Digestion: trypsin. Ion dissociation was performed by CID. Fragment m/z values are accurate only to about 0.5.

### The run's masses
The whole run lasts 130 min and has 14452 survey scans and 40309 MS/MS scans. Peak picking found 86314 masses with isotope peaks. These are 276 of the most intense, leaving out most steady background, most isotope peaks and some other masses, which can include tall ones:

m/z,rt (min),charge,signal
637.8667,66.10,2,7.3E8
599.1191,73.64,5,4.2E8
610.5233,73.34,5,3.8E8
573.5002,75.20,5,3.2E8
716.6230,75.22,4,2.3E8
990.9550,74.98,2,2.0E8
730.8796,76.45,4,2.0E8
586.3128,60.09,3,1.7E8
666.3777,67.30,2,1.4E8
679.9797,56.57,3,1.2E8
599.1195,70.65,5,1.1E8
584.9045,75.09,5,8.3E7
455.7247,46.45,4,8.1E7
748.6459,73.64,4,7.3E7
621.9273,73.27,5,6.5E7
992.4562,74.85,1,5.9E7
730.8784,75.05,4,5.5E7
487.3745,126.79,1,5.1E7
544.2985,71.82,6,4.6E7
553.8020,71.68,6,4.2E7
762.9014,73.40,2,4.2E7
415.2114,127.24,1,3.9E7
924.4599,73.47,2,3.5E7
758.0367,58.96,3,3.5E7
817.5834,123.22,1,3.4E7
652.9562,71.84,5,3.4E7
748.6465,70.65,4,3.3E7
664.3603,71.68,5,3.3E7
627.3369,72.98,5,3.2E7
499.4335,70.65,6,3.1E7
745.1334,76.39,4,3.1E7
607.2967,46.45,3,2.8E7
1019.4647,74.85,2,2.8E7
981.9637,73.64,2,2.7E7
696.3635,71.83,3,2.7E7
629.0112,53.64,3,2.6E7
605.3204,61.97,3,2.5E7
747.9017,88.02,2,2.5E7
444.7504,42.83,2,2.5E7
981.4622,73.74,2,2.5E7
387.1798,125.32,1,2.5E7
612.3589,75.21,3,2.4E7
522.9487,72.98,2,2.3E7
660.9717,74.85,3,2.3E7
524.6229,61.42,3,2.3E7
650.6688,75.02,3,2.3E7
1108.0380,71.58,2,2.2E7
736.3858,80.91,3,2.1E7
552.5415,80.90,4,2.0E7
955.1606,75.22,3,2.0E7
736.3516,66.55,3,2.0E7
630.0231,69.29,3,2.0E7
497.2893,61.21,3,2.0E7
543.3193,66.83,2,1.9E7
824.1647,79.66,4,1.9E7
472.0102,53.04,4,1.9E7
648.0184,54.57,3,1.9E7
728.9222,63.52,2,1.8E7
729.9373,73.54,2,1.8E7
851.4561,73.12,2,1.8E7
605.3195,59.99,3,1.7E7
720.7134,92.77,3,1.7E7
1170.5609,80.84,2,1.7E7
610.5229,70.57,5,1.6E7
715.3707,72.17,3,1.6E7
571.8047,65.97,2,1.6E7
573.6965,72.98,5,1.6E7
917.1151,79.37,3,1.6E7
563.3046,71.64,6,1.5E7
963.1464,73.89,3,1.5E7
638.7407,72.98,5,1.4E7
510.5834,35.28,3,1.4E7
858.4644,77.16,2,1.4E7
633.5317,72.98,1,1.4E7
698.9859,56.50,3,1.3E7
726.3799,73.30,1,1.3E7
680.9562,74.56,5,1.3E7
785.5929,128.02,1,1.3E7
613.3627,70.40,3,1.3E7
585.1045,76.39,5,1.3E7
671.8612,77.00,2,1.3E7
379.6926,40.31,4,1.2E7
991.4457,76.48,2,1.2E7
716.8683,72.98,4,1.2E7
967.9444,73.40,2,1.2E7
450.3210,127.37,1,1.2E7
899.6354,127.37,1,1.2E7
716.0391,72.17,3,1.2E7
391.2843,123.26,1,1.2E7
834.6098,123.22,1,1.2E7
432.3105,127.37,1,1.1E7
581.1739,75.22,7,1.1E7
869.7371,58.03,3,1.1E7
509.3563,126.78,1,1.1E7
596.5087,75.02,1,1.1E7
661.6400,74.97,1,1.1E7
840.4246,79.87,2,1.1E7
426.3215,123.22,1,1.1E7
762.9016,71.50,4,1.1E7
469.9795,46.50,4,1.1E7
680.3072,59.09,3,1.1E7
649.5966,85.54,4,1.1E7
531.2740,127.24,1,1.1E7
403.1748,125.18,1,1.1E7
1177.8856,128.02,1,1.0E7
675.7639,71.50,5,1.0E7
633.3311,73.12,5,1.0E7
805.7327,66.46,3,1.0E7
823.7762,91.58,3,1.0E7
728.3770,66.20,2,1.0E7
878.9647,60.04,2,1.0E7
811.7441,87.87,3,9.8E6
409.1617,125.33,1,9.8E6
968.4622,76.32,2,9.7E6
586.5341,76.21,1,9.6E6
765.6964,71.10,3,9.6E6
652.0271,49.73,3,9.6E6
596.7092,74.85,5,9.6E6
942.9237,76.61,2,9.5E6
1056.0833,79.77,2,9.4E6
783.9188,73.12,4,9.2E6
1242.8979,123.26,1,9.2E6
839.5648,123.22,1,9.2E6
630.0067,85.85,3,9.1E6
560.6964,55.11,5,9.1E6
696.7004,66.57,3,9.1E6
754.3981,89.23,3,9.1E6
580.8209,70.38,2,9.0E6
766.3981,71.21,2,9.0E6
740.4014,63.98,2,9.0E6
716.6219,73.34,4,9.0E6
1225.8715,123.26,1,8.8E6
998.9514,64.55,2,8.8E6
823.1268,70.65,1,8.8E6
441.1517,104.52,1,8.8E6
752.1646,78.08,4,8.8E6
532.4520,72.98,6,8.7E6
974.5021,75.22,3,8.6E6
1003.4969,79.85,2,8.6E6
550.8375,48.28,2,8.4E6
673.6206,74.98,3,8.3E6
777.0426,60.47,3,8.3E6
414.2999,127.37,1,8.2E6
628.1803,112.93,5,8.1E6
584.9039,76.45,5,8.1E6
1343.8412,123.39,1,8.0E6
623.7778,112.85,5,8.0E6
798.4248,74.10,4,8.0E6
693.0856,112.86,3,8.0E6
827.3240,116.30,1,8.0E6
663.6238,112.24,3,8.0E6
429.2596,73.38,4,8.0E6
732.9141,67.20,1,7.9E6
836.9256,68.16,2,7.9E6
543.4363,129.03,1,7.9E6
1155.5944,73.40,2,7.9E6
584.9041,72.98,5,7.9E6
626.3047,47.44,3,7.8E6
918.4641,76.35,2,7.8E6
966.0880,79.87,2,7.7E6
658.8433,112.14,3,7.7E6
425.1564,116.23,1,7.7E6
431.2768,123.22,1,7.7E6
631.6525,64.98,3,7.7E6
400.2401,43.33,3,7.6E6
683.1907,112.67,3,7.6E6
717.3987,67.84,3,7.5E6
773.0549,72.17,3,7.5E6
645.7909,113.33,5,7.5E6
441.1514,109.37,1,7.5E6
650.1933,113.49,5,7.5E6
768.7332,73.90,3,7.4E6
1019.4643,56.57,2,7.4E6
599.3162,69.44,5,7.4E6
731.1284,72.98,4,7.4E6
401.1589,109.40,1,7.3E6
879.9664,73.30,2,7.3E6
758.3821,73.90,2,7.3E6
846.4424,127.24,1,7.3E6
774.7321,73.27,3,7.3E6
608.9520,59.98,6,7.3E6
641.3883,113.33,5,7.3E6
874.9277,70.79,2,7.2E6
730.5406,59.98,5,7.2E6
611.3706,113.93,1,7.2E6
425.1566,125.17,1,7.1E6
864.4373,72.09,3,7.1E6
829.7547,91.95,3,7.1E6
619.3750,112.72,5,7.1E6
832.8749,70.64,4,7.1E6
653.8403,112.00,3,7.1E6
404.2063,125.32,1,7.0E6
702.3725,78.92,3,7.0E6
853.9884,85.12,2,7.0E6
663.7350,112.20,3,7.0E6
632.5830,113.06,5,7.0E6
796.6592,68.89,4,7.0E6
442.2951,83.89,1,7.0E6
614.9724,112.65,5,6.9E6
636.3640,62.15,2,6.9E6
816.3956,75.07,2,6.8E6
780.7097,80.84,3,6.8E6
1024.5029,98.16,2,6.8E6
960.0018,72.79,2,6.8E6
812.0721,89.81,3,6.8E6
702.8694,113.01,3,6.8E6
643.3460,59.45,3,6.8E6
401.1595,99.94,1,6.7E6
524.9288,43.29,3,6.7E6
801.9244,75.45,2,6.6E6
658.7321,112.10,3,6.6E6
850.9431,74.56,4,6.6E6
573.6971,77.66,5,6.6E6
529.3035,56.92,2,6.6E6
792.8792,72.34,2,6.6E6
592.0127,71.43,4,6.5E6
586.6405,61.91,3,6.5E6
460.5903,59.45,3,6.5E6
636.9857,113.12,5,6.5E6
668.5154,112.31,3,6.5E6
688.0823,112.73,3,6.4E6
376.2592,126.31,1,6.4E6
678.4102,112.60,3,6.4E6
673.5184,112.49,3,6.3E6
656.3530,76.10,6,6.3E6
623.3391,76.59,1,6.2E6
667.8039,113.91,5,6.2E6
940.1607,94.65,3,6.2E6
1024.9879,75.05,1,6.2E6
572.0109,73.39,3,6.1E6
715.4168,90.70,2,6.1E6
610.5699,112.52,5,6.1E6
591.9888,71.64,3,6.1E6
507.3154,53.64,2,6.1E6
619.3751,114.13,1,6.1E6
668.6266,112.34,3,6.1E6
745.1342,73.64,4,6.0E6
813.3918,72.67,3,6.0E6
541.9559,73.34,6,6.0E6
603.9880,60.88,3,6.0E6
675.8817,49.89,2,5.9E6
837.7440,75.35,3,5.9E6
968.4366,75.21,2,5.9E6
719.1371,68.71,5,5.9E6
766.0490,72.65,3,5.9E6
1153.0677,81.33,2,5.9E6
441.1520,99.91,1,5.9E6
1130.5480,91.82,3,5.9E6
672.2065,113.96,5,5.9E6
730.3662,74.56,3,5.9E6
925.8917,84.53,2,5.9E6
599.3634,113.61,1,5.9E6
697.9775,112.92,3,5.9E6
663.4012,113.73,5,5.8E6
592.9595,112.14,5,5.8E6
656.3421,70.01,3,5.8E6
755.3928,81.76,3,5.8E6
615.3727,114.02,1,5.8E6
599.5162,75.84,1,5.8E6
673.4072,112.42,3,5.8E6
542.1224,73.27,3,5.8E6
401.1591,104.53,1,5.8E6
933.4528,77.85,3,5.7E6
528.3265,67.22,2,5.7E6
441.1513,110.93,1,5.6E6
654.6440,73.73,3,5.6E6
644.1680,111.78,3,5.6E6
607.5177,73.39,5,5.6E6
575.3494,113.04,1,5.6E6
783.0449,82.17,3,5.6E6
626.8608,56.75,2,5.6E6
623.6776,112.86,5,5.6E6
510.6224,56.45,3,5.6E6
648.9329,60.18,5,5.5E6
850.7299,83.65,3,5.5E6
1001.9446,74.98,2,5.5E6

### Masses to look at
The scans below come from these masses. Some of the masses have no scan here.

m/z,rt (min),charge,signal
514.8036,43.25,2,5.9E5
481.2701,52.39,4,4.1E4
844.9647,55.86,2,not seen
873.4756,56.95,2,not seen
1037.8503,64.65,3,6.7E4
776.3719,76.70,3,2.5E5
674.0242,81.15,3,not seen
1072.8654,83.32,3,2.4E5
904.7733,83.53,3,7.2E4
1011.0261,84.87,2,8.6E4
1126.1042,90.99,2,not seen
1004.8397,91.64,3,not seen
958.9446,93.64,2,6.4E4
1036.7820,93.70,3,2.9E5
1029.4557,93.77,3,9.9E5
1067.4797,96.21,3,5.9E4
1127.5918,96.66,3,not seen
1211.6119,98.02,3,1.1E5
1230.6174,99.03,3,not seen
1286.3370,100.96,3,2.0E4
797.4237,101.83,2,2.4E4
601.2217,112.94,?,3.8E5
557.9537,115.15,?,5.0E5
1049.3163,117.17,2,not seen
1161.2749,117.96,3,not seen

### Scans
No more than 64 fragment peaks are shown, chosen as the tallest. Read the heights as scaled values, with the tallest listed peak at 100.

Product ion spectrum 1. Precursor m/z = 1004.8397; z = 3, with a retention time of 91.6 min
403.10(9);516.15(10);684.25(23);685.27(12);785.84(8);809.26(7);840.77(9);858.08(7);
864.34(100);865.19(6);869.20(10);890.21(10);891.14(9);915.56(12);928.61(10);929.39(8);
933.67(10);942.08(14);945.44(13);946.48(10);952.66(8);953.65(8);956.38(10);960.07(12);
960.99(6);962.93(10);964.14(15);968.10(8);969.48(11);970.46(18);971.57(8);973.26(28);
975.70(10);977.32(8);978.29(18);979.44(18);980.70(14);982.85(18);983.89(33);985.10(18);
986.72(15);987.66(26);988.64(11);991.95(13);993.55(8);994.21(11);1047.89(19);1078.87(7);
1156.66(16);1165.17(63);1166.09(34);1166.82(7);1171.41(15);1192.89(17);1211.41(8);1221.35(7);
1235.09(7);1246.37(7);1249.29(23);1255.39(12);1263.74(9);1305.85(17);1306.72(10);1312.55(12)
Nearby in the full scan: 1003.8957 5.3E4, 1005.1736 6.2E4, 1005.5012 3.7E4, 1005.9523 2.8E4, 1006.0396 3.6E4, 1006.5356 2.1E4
Proposed peptide: LDDNLLPTEEDPALQELESNFLIQQK
Confidence in the match: high, 90%
Annotation:
- y3, 403.10
- y4, 516.15
- y20(2+), 1165.17
- b6, 684.25
- b11, 1255.39
- b21(2+), 1192.89
- b22(2+), 1249.29
- b23(2+), 1305.85
- b8-H2O, 864.34
- b9-H2O, 993.55
- b6 isotope, 685.27
- b8-H2O isotope, 865.19

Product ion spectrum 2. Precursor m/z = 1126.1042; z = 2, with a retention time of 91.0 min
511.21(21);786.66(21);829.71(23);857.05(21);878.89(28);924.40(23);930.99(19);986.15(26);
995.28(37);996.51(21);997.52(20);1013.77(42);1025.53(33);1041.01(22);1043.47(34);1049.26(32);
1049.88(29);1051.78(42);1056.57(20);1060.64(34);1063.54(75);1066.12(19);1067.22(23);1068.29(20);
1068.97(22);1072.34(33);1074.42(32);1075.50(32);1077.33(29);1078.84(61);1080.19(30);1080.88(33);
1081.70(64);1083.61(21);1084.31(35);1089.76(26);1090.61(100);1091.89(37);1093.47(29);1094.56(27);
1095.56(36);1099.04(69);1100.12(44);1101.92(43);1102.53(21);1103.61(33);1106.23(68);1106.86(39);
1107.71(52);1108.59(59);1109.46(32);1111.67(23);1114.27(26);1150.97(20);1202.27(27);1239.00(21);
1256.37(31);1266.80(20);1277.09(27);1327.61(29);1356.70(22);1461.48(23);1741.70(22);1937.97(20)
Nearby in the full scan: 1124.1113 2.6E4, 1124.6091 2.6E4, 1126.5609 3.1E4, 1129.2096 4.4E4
Proposed peptide: (+57.02)-GVPVAEEVSALFAGELNPVAPK
Confidence in the match: very low, 35%
Other candidates: RRPVM(+15.99)SNHTATHILNFALR as its M+1 isotope [very low, 10%]
Another sequence also explains some of the peaks.
Annotation (best match):
- y5, 511.21
- y9, 924.40
- y10, 995.28
- y21(2+), 1068.97
- b13, 1327.61
- a14, 1356.70

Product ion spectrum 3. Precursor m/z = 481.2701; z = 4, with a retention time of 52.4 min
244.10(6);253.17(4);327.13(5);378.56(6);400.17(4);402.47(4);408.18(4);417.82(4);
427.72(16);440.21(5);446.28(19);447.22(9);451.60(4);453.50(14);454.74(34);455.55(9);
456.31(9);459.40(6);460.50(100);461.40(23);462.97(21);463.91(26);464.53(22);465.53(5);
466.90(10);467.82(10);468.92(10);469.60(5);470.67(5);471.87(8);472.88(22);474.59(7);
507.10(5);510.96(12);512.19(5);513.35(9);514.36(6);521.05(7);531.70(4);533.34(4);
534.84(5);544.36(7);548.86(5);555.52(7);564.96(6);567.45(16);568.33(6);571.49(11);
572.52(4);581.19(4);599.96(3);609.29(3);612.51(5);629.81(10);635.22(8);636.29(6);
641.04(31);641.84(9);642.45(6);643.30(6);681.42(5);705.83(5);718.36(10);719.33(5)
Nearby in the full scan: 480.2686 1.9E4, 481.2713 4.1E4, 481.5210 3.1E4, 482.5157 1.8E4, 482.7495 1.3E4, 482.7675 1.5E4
Proposed peptide: RENLEFIDVH(+57.02)VKLPR
Confidence in the match: very low, 30%
Annotation:
- y5, 612.51
- y7(2+), 453.50
- y8(2+), 510.96
- y9(2+), 567.45
- y10(2+), 641.04
- y10(3+), 427.72
- b3, 400.17
- b5, 642.45
- y4 or b4, 513.35

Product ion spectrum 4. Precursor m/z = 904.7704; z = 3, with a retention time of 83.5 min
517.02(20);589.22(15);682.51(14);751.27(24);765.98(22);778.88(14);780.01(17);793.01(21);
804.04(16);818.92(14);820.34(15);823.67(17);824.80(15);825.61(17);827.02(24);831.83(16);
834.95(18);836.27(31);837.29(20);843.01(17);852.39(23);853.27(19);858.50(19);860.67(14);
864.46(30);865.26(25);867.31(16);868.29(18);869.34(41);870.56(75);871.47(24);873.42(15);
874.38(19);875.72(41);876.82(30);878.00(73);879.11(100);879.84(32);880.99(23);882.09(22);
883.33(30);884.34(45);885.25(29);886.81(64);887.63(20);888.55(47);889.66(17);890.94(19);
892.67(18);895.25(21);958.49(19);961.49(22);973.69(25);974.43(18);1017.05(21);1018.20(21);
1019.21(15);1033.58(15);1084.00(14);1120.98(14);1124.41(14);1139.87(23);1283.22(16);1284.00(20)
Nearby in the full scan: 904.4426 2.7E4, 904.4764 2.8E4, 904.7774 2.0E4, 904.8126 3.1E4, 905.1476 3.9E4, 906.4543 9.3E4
Proposed peptide: unidentified

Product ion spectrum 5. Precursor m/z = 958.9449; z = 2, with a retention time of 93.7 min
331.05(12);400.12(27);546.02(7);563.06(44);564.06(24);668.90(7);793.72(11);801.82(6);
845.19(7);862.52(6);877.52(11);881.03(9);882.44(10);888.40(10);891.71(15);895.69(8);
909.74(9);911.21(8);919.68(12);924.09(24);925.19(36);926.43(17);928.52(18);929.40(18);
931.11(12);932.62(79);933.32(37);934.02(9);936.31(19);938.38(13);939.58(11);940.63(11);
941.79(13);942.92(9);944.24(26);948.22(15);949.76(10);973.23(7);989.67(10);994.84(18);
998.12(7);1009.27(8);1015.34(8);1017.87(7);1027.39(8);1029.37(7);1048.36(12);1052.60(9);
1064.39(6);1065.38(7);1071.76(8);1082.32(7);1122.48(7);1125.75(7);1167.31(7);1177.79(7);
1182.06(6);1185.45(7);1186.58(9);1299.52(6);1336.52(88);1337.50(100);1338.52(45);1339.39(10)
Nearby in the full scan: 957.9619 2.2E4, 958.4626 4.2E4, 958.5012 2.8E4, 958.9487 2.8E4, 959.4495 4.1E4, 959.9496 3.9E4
Proposed peptide: unknown

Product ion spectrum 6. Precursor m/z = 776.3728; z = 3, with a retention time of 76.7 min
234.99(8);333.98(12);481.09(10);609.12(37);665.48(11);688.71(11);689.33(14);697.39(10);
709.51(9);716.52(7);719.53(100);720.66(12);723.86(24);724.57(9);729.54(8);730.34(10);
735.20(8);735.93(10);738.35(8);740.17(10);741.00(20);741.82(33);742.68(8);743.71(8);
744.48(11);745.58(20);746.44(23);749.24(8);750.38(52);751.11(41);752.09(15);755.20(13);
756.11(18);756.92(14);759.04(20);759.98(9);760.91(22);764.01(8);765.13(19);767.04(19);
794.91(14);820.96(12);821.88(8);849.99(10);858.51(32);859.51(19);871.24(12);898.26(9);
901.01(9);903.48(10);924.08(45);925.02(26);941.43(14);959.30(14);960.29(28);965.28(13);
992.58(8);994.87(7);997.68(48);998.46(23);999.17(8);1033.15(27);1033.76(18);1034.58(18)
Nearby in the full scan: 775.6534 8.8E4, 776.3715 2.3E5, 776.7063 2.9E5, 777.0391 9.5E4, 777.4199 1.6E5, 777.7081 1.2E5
Proposed peptide: DFAFMQENQPTWKDITDLK
Confidence in the match: high, 90%
Annotation:
- y10(2+), 609.12
- y12(2+), 730.34
- y14(2+), 858.51
- y15(2+), 924.08
- y16(2+), 997.68
- y17(2+), 1033.15
- b3, 333.98
- b6, 740.17
- a2, 234.99

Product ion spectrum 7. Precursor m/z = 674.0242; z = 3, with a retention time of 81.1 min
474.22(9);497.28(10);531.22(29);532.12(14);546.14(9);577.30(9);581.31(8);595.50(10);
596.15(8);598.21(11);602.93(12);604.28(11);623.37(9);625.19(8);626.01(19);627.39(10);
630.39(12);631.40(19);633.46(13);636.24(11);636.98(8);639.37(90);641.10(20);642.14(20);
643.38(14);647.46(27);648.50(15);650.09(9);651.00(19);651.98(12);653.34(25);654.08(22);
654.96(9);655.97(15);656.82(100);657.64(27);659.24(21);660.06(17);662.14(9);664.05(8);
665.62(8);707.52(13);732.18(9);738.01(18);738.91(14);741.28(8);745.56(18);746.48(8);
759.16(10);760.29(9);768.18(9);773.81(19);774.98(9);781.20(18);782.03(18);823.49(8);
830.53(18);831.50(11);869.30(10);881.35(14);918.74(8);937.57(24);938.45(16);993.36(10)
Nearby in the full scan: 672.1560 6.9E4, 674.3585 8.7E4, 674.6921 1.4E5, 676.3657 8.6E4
Proposed peptide: SSNSGLLGPTLYAEVGDVIK
Confidence in the match: very high, 99%
Annotation:
- y4, 474.22
- y5, 531.22
- y6, 630.39
- y8, 830.53
- y9, 993.36
- y11(2+), 604.28
- y14(2+), 738.01
- b6, 546.14
- b7, 659.24
- b15(2+), 745.56
- b16(2+), 773.81
- b19(2+), 937.57

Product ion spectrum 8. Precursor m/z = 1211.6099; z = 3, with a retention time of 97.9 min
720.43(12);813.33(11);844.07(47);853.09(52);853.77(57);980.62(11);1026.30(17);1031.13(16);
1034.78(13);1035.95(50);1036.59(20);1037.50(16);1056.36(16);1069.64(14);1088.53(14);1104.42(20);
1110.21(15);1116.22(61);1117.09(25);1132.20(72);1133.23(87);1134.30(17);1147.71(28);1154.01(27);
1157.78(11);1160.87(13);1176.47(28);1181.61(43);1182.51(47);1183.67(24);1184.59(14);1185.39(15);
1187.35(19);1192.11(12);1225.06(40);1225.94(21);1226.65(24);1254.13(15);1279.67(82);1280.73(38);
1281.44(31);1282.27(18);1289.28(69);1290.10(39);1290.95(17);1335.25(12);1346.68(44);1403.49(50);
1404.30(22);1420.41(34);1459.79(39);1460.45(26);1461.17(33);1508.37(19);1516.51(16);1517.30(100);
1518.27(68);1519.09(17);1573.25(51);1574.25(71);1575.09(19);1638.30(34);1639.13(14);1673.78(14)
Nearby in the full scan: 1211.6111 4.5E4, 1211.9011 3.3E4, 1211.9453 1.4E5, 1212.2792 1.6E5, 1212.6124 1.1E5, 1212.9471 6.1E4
Proposed peptide: SSIAELNNNIQSVSDTSSVTFQYLTLLKDMWK
Confidence in the match: high, 90%
Annotation:
- y8, 1034.78
- y9, 1147.71
- y13(2+), 844.07
- y16(2+), 980.62
- y17(2+), 1031.13
- y18(2+), 1088.53
- y19(2+), 1132.20
- y20(2+), 1181.61
- y21(2+), 1225.06
- y22(2+), 1289.28
- y25(2+), 1459.79
- y27(2+), 1573.25
- y28(2+), 1638.30
- y29(3+), 1116.22
- b10, 1056.36
- b16, 1673.78

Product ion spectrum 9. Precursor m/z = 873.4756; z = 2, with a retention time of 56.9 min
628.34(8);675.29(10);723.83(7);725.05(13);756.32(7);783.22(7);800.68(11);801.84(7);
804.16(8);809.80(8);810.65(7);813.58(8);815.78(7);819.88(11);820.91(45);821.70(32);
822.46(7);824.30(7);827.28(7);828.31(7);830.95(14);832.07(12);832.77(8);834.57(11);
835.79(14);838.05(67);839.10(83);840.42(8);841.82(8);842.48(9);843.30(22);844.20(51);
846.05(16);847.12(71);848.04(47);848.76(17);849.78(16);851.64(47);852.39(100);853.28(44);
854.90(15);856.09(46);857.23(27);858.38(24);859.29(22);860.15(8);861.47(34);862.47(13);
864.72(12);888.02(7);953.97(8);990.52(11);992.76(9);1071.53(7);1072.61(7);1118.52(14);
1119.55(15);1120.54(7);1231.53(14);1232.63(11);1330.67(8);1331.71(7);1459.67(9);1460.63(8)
Proposed peptide: (+57.02)-TKEVIQEWSLTNIK
Confidence in the match: very low, 30%
Other candidates: TK(+57.02)EVIQEWSLTNIK [very low, 5%]
The peaks do not settle the modification site.
Annotation (best match):
- y6, 675.29
- y7, 861.47
- y8, 990.52
- y9, 1118.52
- y10, 1231.53
- y11, 1330.67
- y12, 1459.67
- b5, 628.34
- b6, 756.32
- b8, 1071.53
- precursor-H2O(2+), 864.72
- y7 isotope, 862.47
- y10 isotope, 1232.63
- y11 isotope, 1331.71
- y12 isotope, 1460.63

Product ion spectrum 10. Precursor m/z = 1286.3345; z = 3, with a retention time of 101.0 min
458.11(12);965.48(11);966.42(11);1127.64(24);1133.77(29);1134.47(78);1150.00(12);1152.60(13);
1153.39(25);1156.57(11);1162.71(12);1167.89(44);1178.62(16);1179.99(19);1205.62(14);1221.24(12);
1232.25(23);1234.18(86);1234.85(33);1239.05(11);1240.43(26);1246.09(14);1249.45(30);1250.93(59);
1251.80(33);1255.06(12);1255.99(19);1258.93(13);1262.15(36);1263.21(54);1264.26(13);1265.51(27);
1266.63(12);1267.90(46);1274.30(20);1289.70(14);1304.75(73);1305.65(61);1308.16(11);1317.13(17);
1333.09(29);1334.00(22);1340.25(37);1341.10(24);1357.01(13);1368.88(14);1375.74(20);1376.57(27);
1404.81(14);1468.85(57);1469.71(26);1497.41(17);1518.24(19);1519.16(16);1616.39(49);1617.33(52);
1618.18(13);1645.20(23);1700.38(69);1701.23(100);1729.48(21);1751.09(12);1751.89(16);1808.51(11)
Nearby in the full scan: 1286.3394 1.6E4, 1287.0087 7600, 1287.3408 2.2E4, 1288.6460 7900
Proposed peptide: (+57.02)-VSLTPAPVVWAAPGEAPPELLC(+57.02)LASHFFPAEGLEVK
Confidence in the match: very low, 35%
Annotation:
- y20(2+), 1127.64
- y23(2+), 1255.99
- y24(2+), 1304.75
- y25(2+), 1340.25
- y27(2+), 1468.85
- y28(2+), 1518.24
- y30(2+), 1616.39
- y32(2+), 1700.38
- y33(2+), 1751.09
- y33(3+), 1167.89
- y34(3+), 1205.62
- b4, 458.11
- b11, 1178.62
- b24-H2O(2+), 1240.43
- b24(2+) or b12, 1249.45
- y26(2+) or a14, 1375.74

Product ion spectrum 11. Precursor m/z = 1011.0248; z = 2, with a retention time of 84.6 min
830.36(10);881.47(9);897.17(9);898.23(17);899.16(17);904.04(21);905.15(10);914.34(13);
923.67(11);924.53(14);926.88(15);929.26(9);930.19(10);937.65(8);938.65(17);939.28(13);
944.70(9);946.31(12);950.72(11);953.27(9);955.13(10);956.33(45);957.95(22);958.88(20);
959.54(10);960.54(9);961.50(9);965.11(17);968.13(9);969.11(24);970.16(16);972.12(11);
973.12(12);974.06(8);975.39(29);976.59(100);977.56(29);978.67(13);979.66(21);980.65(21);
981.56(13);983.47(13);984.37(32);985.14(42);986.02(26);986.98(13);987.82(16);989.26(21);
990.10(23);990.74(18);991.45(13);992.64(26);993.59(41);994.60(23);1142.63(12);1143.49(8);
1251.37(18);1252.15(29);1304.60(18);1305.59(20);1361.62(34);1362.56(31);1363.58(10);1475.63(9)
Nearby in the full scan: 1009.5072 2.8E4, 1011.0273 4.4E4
Proposed peptide: no peptide assigned

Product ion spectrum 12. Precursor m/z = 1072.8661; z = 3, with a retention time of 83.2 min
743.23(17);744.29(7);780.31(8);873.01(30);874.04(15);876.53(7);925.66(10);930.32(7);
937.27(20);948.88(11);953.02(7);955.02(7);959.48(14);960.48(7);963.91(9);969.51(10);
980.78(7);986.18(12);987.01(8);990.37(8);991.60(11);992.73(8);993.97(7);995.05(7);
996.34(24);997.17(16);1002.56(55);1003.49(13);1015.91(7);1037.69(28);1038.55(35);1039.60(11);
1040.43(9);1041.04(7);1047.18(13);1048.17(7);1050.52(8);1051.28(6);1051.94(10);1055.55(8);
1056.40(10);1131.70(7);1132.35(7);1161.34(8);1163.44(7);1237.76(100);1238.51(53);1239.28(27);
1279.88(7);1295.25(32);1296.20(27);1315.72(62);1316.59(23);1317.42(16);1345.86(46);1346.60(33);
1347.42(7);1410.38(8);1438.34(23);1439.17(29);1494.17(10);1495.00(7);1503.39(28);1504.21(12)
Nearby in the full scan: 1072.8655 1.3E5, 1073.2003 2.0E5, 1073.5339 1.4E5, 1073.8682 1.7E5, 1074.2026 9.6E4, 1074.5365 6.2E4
Proposed peptide: VIEGQTDPDYQLLGQRLEGLDTDWDALR
Confidence in the match: high, 90%
Annotation:
- y7, 876.53
- y8, 991.60
- y15(2+), 873.01
- y17(2+), 986.18
- y18(2+), 1050.52
- y19(2+), 1131.70
- y21(2+), 1237.76
- y22(2+), 1295.25
- y23(2+), 1345.86
- y25(2+), 1438.34
- y26(3+), 1002.56
- b7, 743.23
- b17(2+), 963.91
- y18-H2O(2+), 1041.04
- b17-H2O(2+), 955.02
- b7 isotope, 744.29
- y8 isotope, 992.73

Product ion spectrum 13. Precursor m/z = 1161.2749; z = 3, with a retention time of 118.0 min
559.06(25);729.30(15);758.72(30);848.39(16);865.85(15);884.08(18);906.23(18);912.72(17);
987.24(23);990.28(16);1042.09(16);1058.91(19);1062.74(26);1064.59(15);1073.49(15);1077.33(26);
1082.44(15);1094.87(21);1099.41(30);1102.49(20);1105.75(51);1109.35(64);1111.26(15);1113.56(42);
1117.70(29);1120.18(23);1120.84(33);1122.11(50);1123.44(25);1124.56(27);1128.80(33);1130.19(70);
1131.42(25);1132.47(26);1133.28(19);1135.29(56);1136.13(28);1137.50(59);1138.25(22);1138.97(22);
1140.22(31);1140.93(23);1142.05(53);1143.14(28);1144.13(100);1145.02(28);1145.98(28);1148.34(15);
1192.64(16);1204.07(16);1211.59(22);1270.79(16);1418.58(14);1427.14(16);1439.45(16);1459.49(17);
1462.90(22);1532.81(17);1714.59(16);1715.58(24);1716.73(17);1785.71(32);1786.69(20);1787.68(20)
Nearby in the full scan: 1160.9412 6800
Proposed peptide: no reliable match

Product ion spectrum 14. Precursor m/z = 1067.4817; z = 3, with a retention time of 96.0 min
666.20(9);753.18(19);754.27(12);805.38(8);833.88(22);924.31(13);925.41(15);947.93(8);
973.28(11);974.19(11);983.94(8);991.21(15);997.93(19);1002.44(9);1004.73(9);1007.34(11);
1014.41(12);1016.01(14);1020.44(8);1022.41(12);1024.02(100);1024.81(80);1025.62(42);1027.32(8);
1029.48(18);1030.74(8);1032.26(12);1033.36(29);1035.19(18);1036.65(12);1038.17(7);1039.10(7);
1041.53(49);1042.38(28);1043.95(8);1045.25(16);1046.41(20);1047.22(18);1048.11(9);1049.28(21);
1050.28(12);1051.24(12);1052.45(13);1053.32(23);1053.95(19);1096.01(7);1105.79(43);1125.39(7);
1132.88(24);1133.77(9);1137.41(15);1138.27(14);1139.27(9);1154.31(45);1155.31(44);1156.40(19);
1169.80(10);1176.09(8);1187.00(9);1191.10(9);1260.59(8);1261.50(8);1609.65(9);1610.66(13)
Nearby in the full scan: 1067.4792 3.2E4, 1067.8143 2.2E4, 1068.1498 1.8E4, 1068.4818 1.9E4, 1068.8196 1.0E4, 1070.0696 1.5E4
Proposed peptide: (+57.02)-SDLFQDDLYPDTAGPEAALEAEEWFEGK
Confidence in the match: very low, 25%
Annotation:
- y5, 666.20
- y7, 924.31
- y19(2+), 1024.02
- y20(2+), 1105.79
- b9, 1154.31
- b19(2+), 1039.10
- b9-NH3, 1137.41

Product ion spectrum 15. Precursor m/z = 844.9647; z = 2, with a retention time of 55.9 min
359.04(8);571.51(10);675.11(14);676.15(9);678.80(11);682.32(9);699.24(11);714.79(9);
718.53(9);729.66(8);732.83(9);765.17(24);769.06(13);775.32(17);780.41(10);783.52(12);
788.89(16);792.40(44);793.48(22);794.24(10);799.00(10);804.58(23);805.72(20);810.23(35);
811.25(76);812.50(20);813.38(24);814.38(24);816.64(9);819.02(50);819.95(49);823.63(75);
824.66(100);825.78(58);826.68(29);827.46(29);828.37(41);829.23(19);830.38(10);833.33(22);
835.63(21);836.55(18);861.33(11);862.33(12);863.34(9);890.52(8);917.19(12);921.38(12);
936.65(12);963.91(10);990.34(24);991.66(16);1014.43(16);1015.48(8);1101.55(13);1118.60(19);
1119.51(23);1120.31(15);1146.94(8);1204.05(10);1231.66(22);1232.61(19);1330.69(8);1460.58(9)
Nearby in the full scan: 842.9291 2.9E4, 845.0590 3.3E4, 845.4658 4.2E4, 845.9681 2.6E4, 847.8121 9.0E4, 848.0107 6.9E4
Proposed peptide: TKEVIQEWSLTNIK
Confidence in the match: very high, 99%
Annotation:
- y7, 861.33
- y8, 990.34
- y9, 1118.60
- y10, 1231.66
- y11, 1330.69
- b3, 359.04
- b6, 699.24
- b7, 828.37
- b8, 1014.43
- b9, 1101.55
- b6-NH3, 682.32
- b7 isotope, 829.23
- b8 isotope, 1015.48
- y10 isotope, 1232.61

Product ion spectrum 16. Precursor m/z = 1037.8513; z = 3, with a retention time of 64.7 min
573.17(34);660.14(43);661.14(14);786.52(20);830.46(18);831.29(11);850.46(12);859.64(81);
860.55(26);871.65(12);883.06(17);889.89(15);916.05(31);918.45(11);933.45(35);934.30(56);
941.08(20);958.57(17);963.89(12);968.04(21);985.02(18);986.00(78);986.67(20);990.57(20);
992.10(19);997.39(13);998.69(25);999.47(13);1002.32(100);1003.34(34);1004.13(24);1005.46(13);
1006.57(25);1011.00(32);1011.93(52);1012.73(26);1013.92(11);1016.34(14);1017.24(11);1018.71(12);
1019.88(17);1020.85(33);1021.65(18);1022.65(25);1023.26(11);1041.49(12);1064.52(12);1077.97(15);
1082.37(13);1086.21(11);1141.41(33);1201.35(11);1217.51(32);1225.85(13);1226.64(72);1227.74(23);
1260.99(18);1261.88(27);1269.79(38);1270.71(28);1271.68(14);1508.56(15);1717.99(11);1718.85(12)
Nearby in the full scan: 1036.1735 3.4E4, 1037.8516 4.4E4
Proposed peptide: GNNILIVAHASSLEAC(+57.02)TC(+57.02)QLQGLSPQNSK as its M+1 isotope
Confidence in the match: very low, 30%
Other candidates: GNN(+0.98)ILIVAHASSLEAC(+57.02)TC(+57.02)QLQGLSPQNSK [very low, 15%]; GN(+0.98)NILIVAHASSLEAC(+57.02)TC(+57.02)QLQGLSPQNSK [very low, 15%]
Annotation (best match):
- y5, 573.17
- y6, 660.14
- y8, 830.46
- y18(2+), 1011.00
- y28(3+), 1018.71
- b19(2+), 1020.85
- b21(2+), 1141.41
- b23(2+), 1225.85
- b24(2+), 1269.79
- y9 or y17-H2O(2+), 958.57
- y6 isotope, 661.14
- y8 isotope, 831.29

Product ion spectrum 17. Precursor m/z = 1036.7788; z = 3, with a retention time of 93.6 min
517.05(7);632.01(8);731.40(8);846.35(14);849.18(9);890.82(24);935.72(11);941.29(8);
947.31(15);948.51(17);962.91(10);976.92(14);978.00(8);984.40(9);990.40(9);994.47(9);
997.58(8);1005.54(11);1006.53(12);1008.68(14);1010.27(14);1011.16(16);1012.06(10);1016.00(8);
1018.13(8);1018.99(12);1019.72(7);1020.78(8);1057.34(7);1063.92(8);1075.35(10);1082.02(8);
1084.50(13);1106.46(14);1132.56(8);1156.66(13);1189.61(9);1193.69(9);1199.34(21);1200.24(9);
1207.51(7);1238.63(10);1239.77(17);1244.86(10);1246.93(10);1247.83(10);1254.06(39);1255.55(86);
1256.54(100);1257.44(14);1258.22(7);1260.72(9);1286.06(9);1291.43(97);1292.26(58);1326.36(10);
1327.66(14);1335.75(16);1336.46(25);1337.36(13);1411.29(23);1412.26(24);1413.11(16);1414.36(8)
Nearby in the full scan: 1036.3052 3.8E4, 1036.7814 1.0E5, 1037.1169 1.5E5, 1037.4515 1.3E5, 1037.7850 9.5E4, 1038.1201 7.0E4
Proposed peptide: FGSFC(+57.02)PTTC(+57.02)GIADFLSSYQTDVDNDLR + a sodium ion in place of a proton (+21.982 Da) (site open)
Confidence in the match: high, 90%
Annotation:
- y4, 517.05
- y6, 731.40
- y7, 846.35
- y8, 947.31
- y9, 1075.35
- y10, 1238.63
- y16(2+), 941.29
- y17(2+), 997.58
- y19(2+), 1106.46
- y20(2+), 1156.66
- y21(2+), 1207.51
- y22(2+), 1255.55
- y23(2+), 1335.75
- b15(2+), 849.18
- b17(2+), 935.72
- b21(2+), 1189.61
- b25(2+), 1411.29
- y9-H2O, 1057.34

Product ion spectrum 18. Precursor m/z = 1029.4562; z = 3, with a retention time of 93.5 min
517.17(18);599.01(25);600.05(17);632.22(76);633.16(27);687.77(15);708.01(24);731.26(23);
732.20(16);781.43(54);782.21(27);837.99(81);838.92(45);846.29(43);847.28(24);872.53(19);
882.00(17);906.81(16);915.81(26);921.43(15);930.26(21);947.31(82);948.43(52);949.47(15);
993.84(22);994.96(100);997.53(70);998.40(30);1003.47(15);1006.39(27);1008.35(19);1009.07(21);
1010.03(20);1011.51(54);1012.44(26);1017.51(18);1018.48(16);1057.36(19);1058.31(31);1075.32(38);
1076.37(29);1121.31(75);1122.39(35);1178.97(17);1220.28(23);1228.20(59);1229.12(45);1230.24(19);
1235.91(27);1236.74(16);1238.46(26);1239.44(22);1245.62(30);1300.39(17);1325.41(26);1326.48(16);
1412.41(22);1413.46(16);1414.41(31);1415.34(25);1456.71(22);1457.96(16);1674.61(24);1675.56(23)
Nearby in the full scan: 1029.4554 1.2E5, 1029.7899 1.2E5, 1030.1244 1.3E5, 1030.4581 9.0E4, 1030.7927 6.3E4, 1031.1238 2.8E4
Against scan 17, the neutral mass is about 21.97 Da lighter. The peaks in common include that scan's y4, y6, y7, y8, y9 and y10. Shifted by that mass, divided by the ion's charge: that scan's b15(2+) to 837.99, b21(2+) to 1178.97.
Proposed peptide: FGSFC(+57.02)PTTC(+57.02)GIADFLSSYQTDVDNDLR
Confidence in the match: very high, 99%
Annotation:
- y4, 517.17
- y5, 632.22
- y6, 731.26
- y7, 846.29
- y8, 947.31
- y9, 1075.32
- y10, 1238.46
- y11, 1325.41
- y12, 1412.41
- b5, 599.01
- b9, 1058.31
- b13, 1414.41
- b13(2+), 708.01
- b14(2+), 781.43
- b15, 1674.61
- b15(2+), 837.99
- b20(2+), 1121.31
- b21(2+), 1178.97
- b22(2+), 1228.20
- b26(2+), 1456.71
- y9-H2O, 1057.36
- b17-H2O(2+), 915.81
- b18-H2O(2+), 997.53
- y16(2+) or y8-NH3, 930.26
- y5 isotope, 633.16
- y7 isotope, 847.28
- y8 isotope, 948.43
- y9 isotope, 1076.37
- y10 isotope, 1239.44
- y11 isotope, 1326.48
- y12 isotope, 1413.46
- b13 isotope, 1415.34
- b15 isotope, 1675.56

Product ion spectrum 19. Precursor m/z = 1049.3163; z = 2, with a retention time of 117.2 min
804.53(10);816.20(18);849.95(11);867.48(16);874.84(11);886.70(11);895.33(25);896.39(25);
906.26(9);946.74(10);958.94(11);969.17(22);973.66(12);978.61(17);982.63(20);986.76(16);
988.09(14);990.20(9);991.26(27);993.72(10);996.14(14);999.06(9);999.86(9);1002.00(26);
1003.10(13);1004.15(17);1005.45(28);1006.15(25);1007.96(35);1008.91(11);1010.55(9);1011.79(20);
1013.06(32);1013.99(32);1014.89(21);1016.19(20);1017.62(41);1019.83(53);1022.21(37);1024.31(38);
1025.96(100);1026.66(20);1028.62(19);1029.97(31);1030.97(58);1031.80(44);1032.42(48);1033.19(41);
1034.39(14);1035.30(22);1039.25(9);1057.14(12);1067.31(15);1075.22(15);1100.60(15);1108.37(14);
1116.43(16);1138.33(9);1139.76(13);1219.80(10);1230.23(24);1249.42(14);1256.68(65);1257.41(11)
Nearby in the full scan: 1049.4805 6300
Proposed peptide: unidentified

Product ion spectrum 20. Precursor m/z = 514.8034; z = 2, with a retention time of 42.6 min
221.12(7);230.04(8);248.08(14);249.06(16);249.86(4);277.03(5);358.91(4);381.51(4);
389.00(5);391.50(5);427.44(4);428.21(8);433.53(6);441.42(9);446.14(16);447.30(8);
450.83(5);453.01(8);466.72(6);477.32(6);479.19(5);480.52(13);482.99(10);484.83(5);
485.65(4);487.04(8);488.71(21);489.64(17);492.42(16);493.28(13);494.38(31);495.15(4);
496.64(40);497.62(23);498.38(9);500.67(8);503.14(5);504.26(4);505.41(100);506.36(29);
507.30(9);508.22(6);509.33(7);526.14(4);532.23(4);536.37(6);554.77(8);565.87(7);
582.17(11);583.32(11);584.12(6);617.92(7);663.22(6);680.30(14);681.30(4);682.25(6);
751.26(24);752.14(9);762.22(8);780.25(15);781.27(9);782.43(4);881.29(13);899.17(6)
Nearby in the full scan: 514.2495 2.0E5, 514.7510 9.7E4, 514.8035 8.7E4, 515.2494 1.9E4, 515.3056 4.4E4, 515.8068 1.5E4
Proposed peptide: ELKPDVVTK
Confidence in the match: high, 90%
Annotation:
- y2, 248.08
- y4, 446.14
- b5, 583.32
- b6, 682.25
- y2-H2O, 230.04
- y4-H2O, 428.21
- precursor-H2O(2+), 505.41

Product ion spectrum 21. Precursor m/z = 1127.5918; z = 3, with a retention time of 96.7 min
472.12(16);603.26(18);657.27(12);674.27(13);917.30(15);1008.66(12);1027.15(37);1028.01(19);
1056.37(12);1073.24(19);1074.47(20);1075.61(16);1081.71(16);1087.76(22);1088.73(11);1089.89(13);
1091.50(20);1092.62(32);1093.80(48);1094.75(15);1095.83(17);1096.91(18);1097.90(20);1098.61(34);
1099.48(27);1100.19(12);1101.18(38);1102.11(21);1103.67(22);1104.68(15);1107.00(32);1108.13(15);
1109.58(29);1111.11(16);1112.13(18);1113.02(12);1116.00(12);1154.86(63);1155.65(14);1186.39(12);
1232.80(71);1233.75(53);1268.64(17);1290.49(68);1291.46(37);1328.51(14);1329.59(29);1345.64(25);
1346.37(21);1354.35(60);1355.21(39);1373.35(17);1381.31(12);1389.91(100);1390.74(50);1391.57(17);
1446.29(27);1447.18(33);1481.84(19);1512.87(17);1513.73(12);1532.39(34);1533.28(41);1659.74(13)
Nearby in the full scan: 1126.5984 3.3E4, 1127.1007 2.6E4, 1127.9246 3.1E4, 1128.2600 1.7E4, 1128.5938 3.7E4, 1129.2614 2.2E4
Proposed peptide: (+57.02)-FLTALAQDGVINEEALSVTELDRIYGGLTSK
Confidence in the match: very low, 25%
Annotation:
- y10, 1109.58
- y20(2+), 1097.90
- y21(2+), 1154.86
- y23(2+), 1232.80
- y24(2+), 1290.49
- y25(2+), 1354.35
- y26(2+), 1389.91
- y27(2+), 1446.29
- y28(2+), 1481.84
- y29(2+), 1532.39
- b5, 603.26
- b6, 674.27
- b8, 917.30
- b24(2+), 1328.51
- y10-H2O, 1091.50

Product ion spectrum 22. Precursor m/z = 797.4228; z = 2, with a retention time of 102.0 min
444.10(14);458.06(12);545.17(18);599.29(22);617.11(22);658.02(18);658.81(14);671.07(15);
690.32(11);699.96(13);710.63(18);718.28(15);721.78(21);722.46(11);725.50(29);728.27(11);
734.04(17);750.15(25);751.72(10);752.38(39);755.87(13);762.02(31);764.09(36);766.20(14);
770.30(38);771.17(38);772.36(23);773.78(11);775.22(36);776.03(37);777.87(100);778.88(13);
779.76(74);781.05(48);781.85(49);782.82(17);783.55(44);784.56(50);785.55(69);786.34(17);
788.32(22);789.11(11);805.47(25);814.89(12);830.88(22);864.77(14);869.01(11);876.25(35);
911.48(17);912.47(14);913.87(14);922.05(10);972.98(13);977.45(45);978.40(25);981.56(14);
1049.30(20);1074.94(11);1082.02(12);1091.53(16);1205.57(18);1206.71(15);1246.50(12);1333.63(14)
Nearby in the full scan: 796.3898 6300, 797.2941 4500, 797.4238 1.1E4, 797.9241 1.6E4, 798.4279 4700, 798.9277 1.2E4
Proposed peptide: unidentified

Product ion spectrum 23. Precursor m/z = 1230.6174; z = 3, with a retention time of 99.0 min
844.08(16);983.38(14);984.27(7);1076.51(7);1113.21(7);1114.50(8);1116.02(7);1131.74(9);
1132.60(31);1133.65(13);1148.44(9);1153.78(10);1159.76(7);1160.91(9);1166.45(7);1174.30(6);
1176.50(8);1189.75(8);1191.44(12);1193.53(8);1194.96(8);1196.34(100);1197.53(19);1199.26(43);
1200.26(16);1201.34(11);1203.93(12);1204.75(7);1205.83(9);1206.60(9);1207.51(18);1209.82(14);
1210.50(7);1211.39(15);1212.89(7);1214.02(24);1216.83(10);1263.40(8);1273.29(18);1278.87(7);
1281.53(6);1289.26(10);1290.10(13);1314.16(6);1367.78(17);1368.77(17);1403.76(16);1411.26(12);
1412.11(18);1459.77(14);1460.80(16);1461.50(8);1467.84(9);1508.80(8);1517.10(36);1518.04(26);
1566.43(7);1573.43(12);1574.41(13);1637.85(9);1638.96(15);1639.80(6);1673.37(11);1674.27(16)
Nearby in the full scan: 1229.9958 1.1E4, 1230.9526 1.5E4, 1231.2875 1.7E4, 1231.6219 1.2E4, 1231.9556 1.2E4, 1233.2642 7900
Proposed peptide: (+57.02)-SSIAELNNNIQSVSDTSSVTFQYLTLLKDMWK
Confidence in the match: very low, 25%
Annotation:
- y13(2+), 844.08
- y22(2+), 1289.26
- y25(2+), 1459.77
- y26(2+), 1517.10
- y27(2+), 1573.43
- y28(2+), 1637.85
- y29(2+), 1673.37
- y29(3+), 1116.02
- y30(3+), 1153.78
- b9-NH3, 983.38
- b9-NH3 isotope, 984.27

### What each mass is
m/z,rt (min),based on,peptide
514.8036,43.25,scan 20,ELKPDVVTK
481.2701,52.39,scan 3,RENLEFIDVH(+57.02)VKLPR (only a guess)
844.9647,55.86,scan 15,TKEVIQEWSLTNIK
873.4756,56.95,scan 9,(+57.02)-TKEVIQEWSLTNIK (only a guess)
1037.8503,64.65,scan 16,GNNILIVAHASSLEAC(+57.02)TC(+57.02)QLQGLSPQNSK as its M+1 isotope (only a guess)
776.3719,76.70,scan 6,DFAFMQENQPTWKDITDLK
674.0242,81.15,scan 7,SSNSGLLGPTLYAEVGDVIK
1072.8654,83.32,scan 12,VIEGQTDPDYQLLGQRLEGLDTDWDALR
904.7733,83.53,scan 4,unknown
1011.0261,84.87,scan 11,unknown
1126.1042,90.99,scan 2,(+57.02)-GVPVAEEVSALFAGELNPVAPK (only a guess)
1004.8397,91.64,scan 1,LDDNLLPTEEDPALQELESNFLIQQK
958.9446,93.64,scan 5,unknown
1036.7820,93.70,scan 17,"FGSFC(+57.02)PTTC(+57.02)GIADFLSSYQTDVDNDLR plus a sodium ion in place of a proton (+21.982 Da), site not determined"
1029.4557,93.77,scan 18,FGSFC(+57.02)PTTC(+57.02)GIADFLSSYQTDVDNDLR
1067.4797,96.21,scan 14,(+57.02)-SDLFQDDLYPDTAGPEAALEAEEWFEGK (only a guess)
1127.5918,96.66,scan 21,(+57.02)-FLTALAQDGVINEEALSVTELDRIYGGLTSK (only a guess)
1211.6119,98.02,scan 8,SSIAELNNNIQSVSDTSSVTFQYLTLLKDMWK
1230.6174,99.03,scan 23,(+57.02)-SSIAELNNNIQSVSDTSSVTFQYLTLLKDMWK (only a guess)
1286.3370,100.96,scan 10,(+57.02)-VSLTPAPVVWAAPGEAPPELLC(+57.02)LASHFFPAEGLEVK (only a guess)
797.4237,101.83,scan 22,unknown
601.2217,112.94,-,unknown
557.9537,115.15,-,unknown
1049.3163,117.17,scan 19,unknown
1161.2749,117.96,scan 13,unknown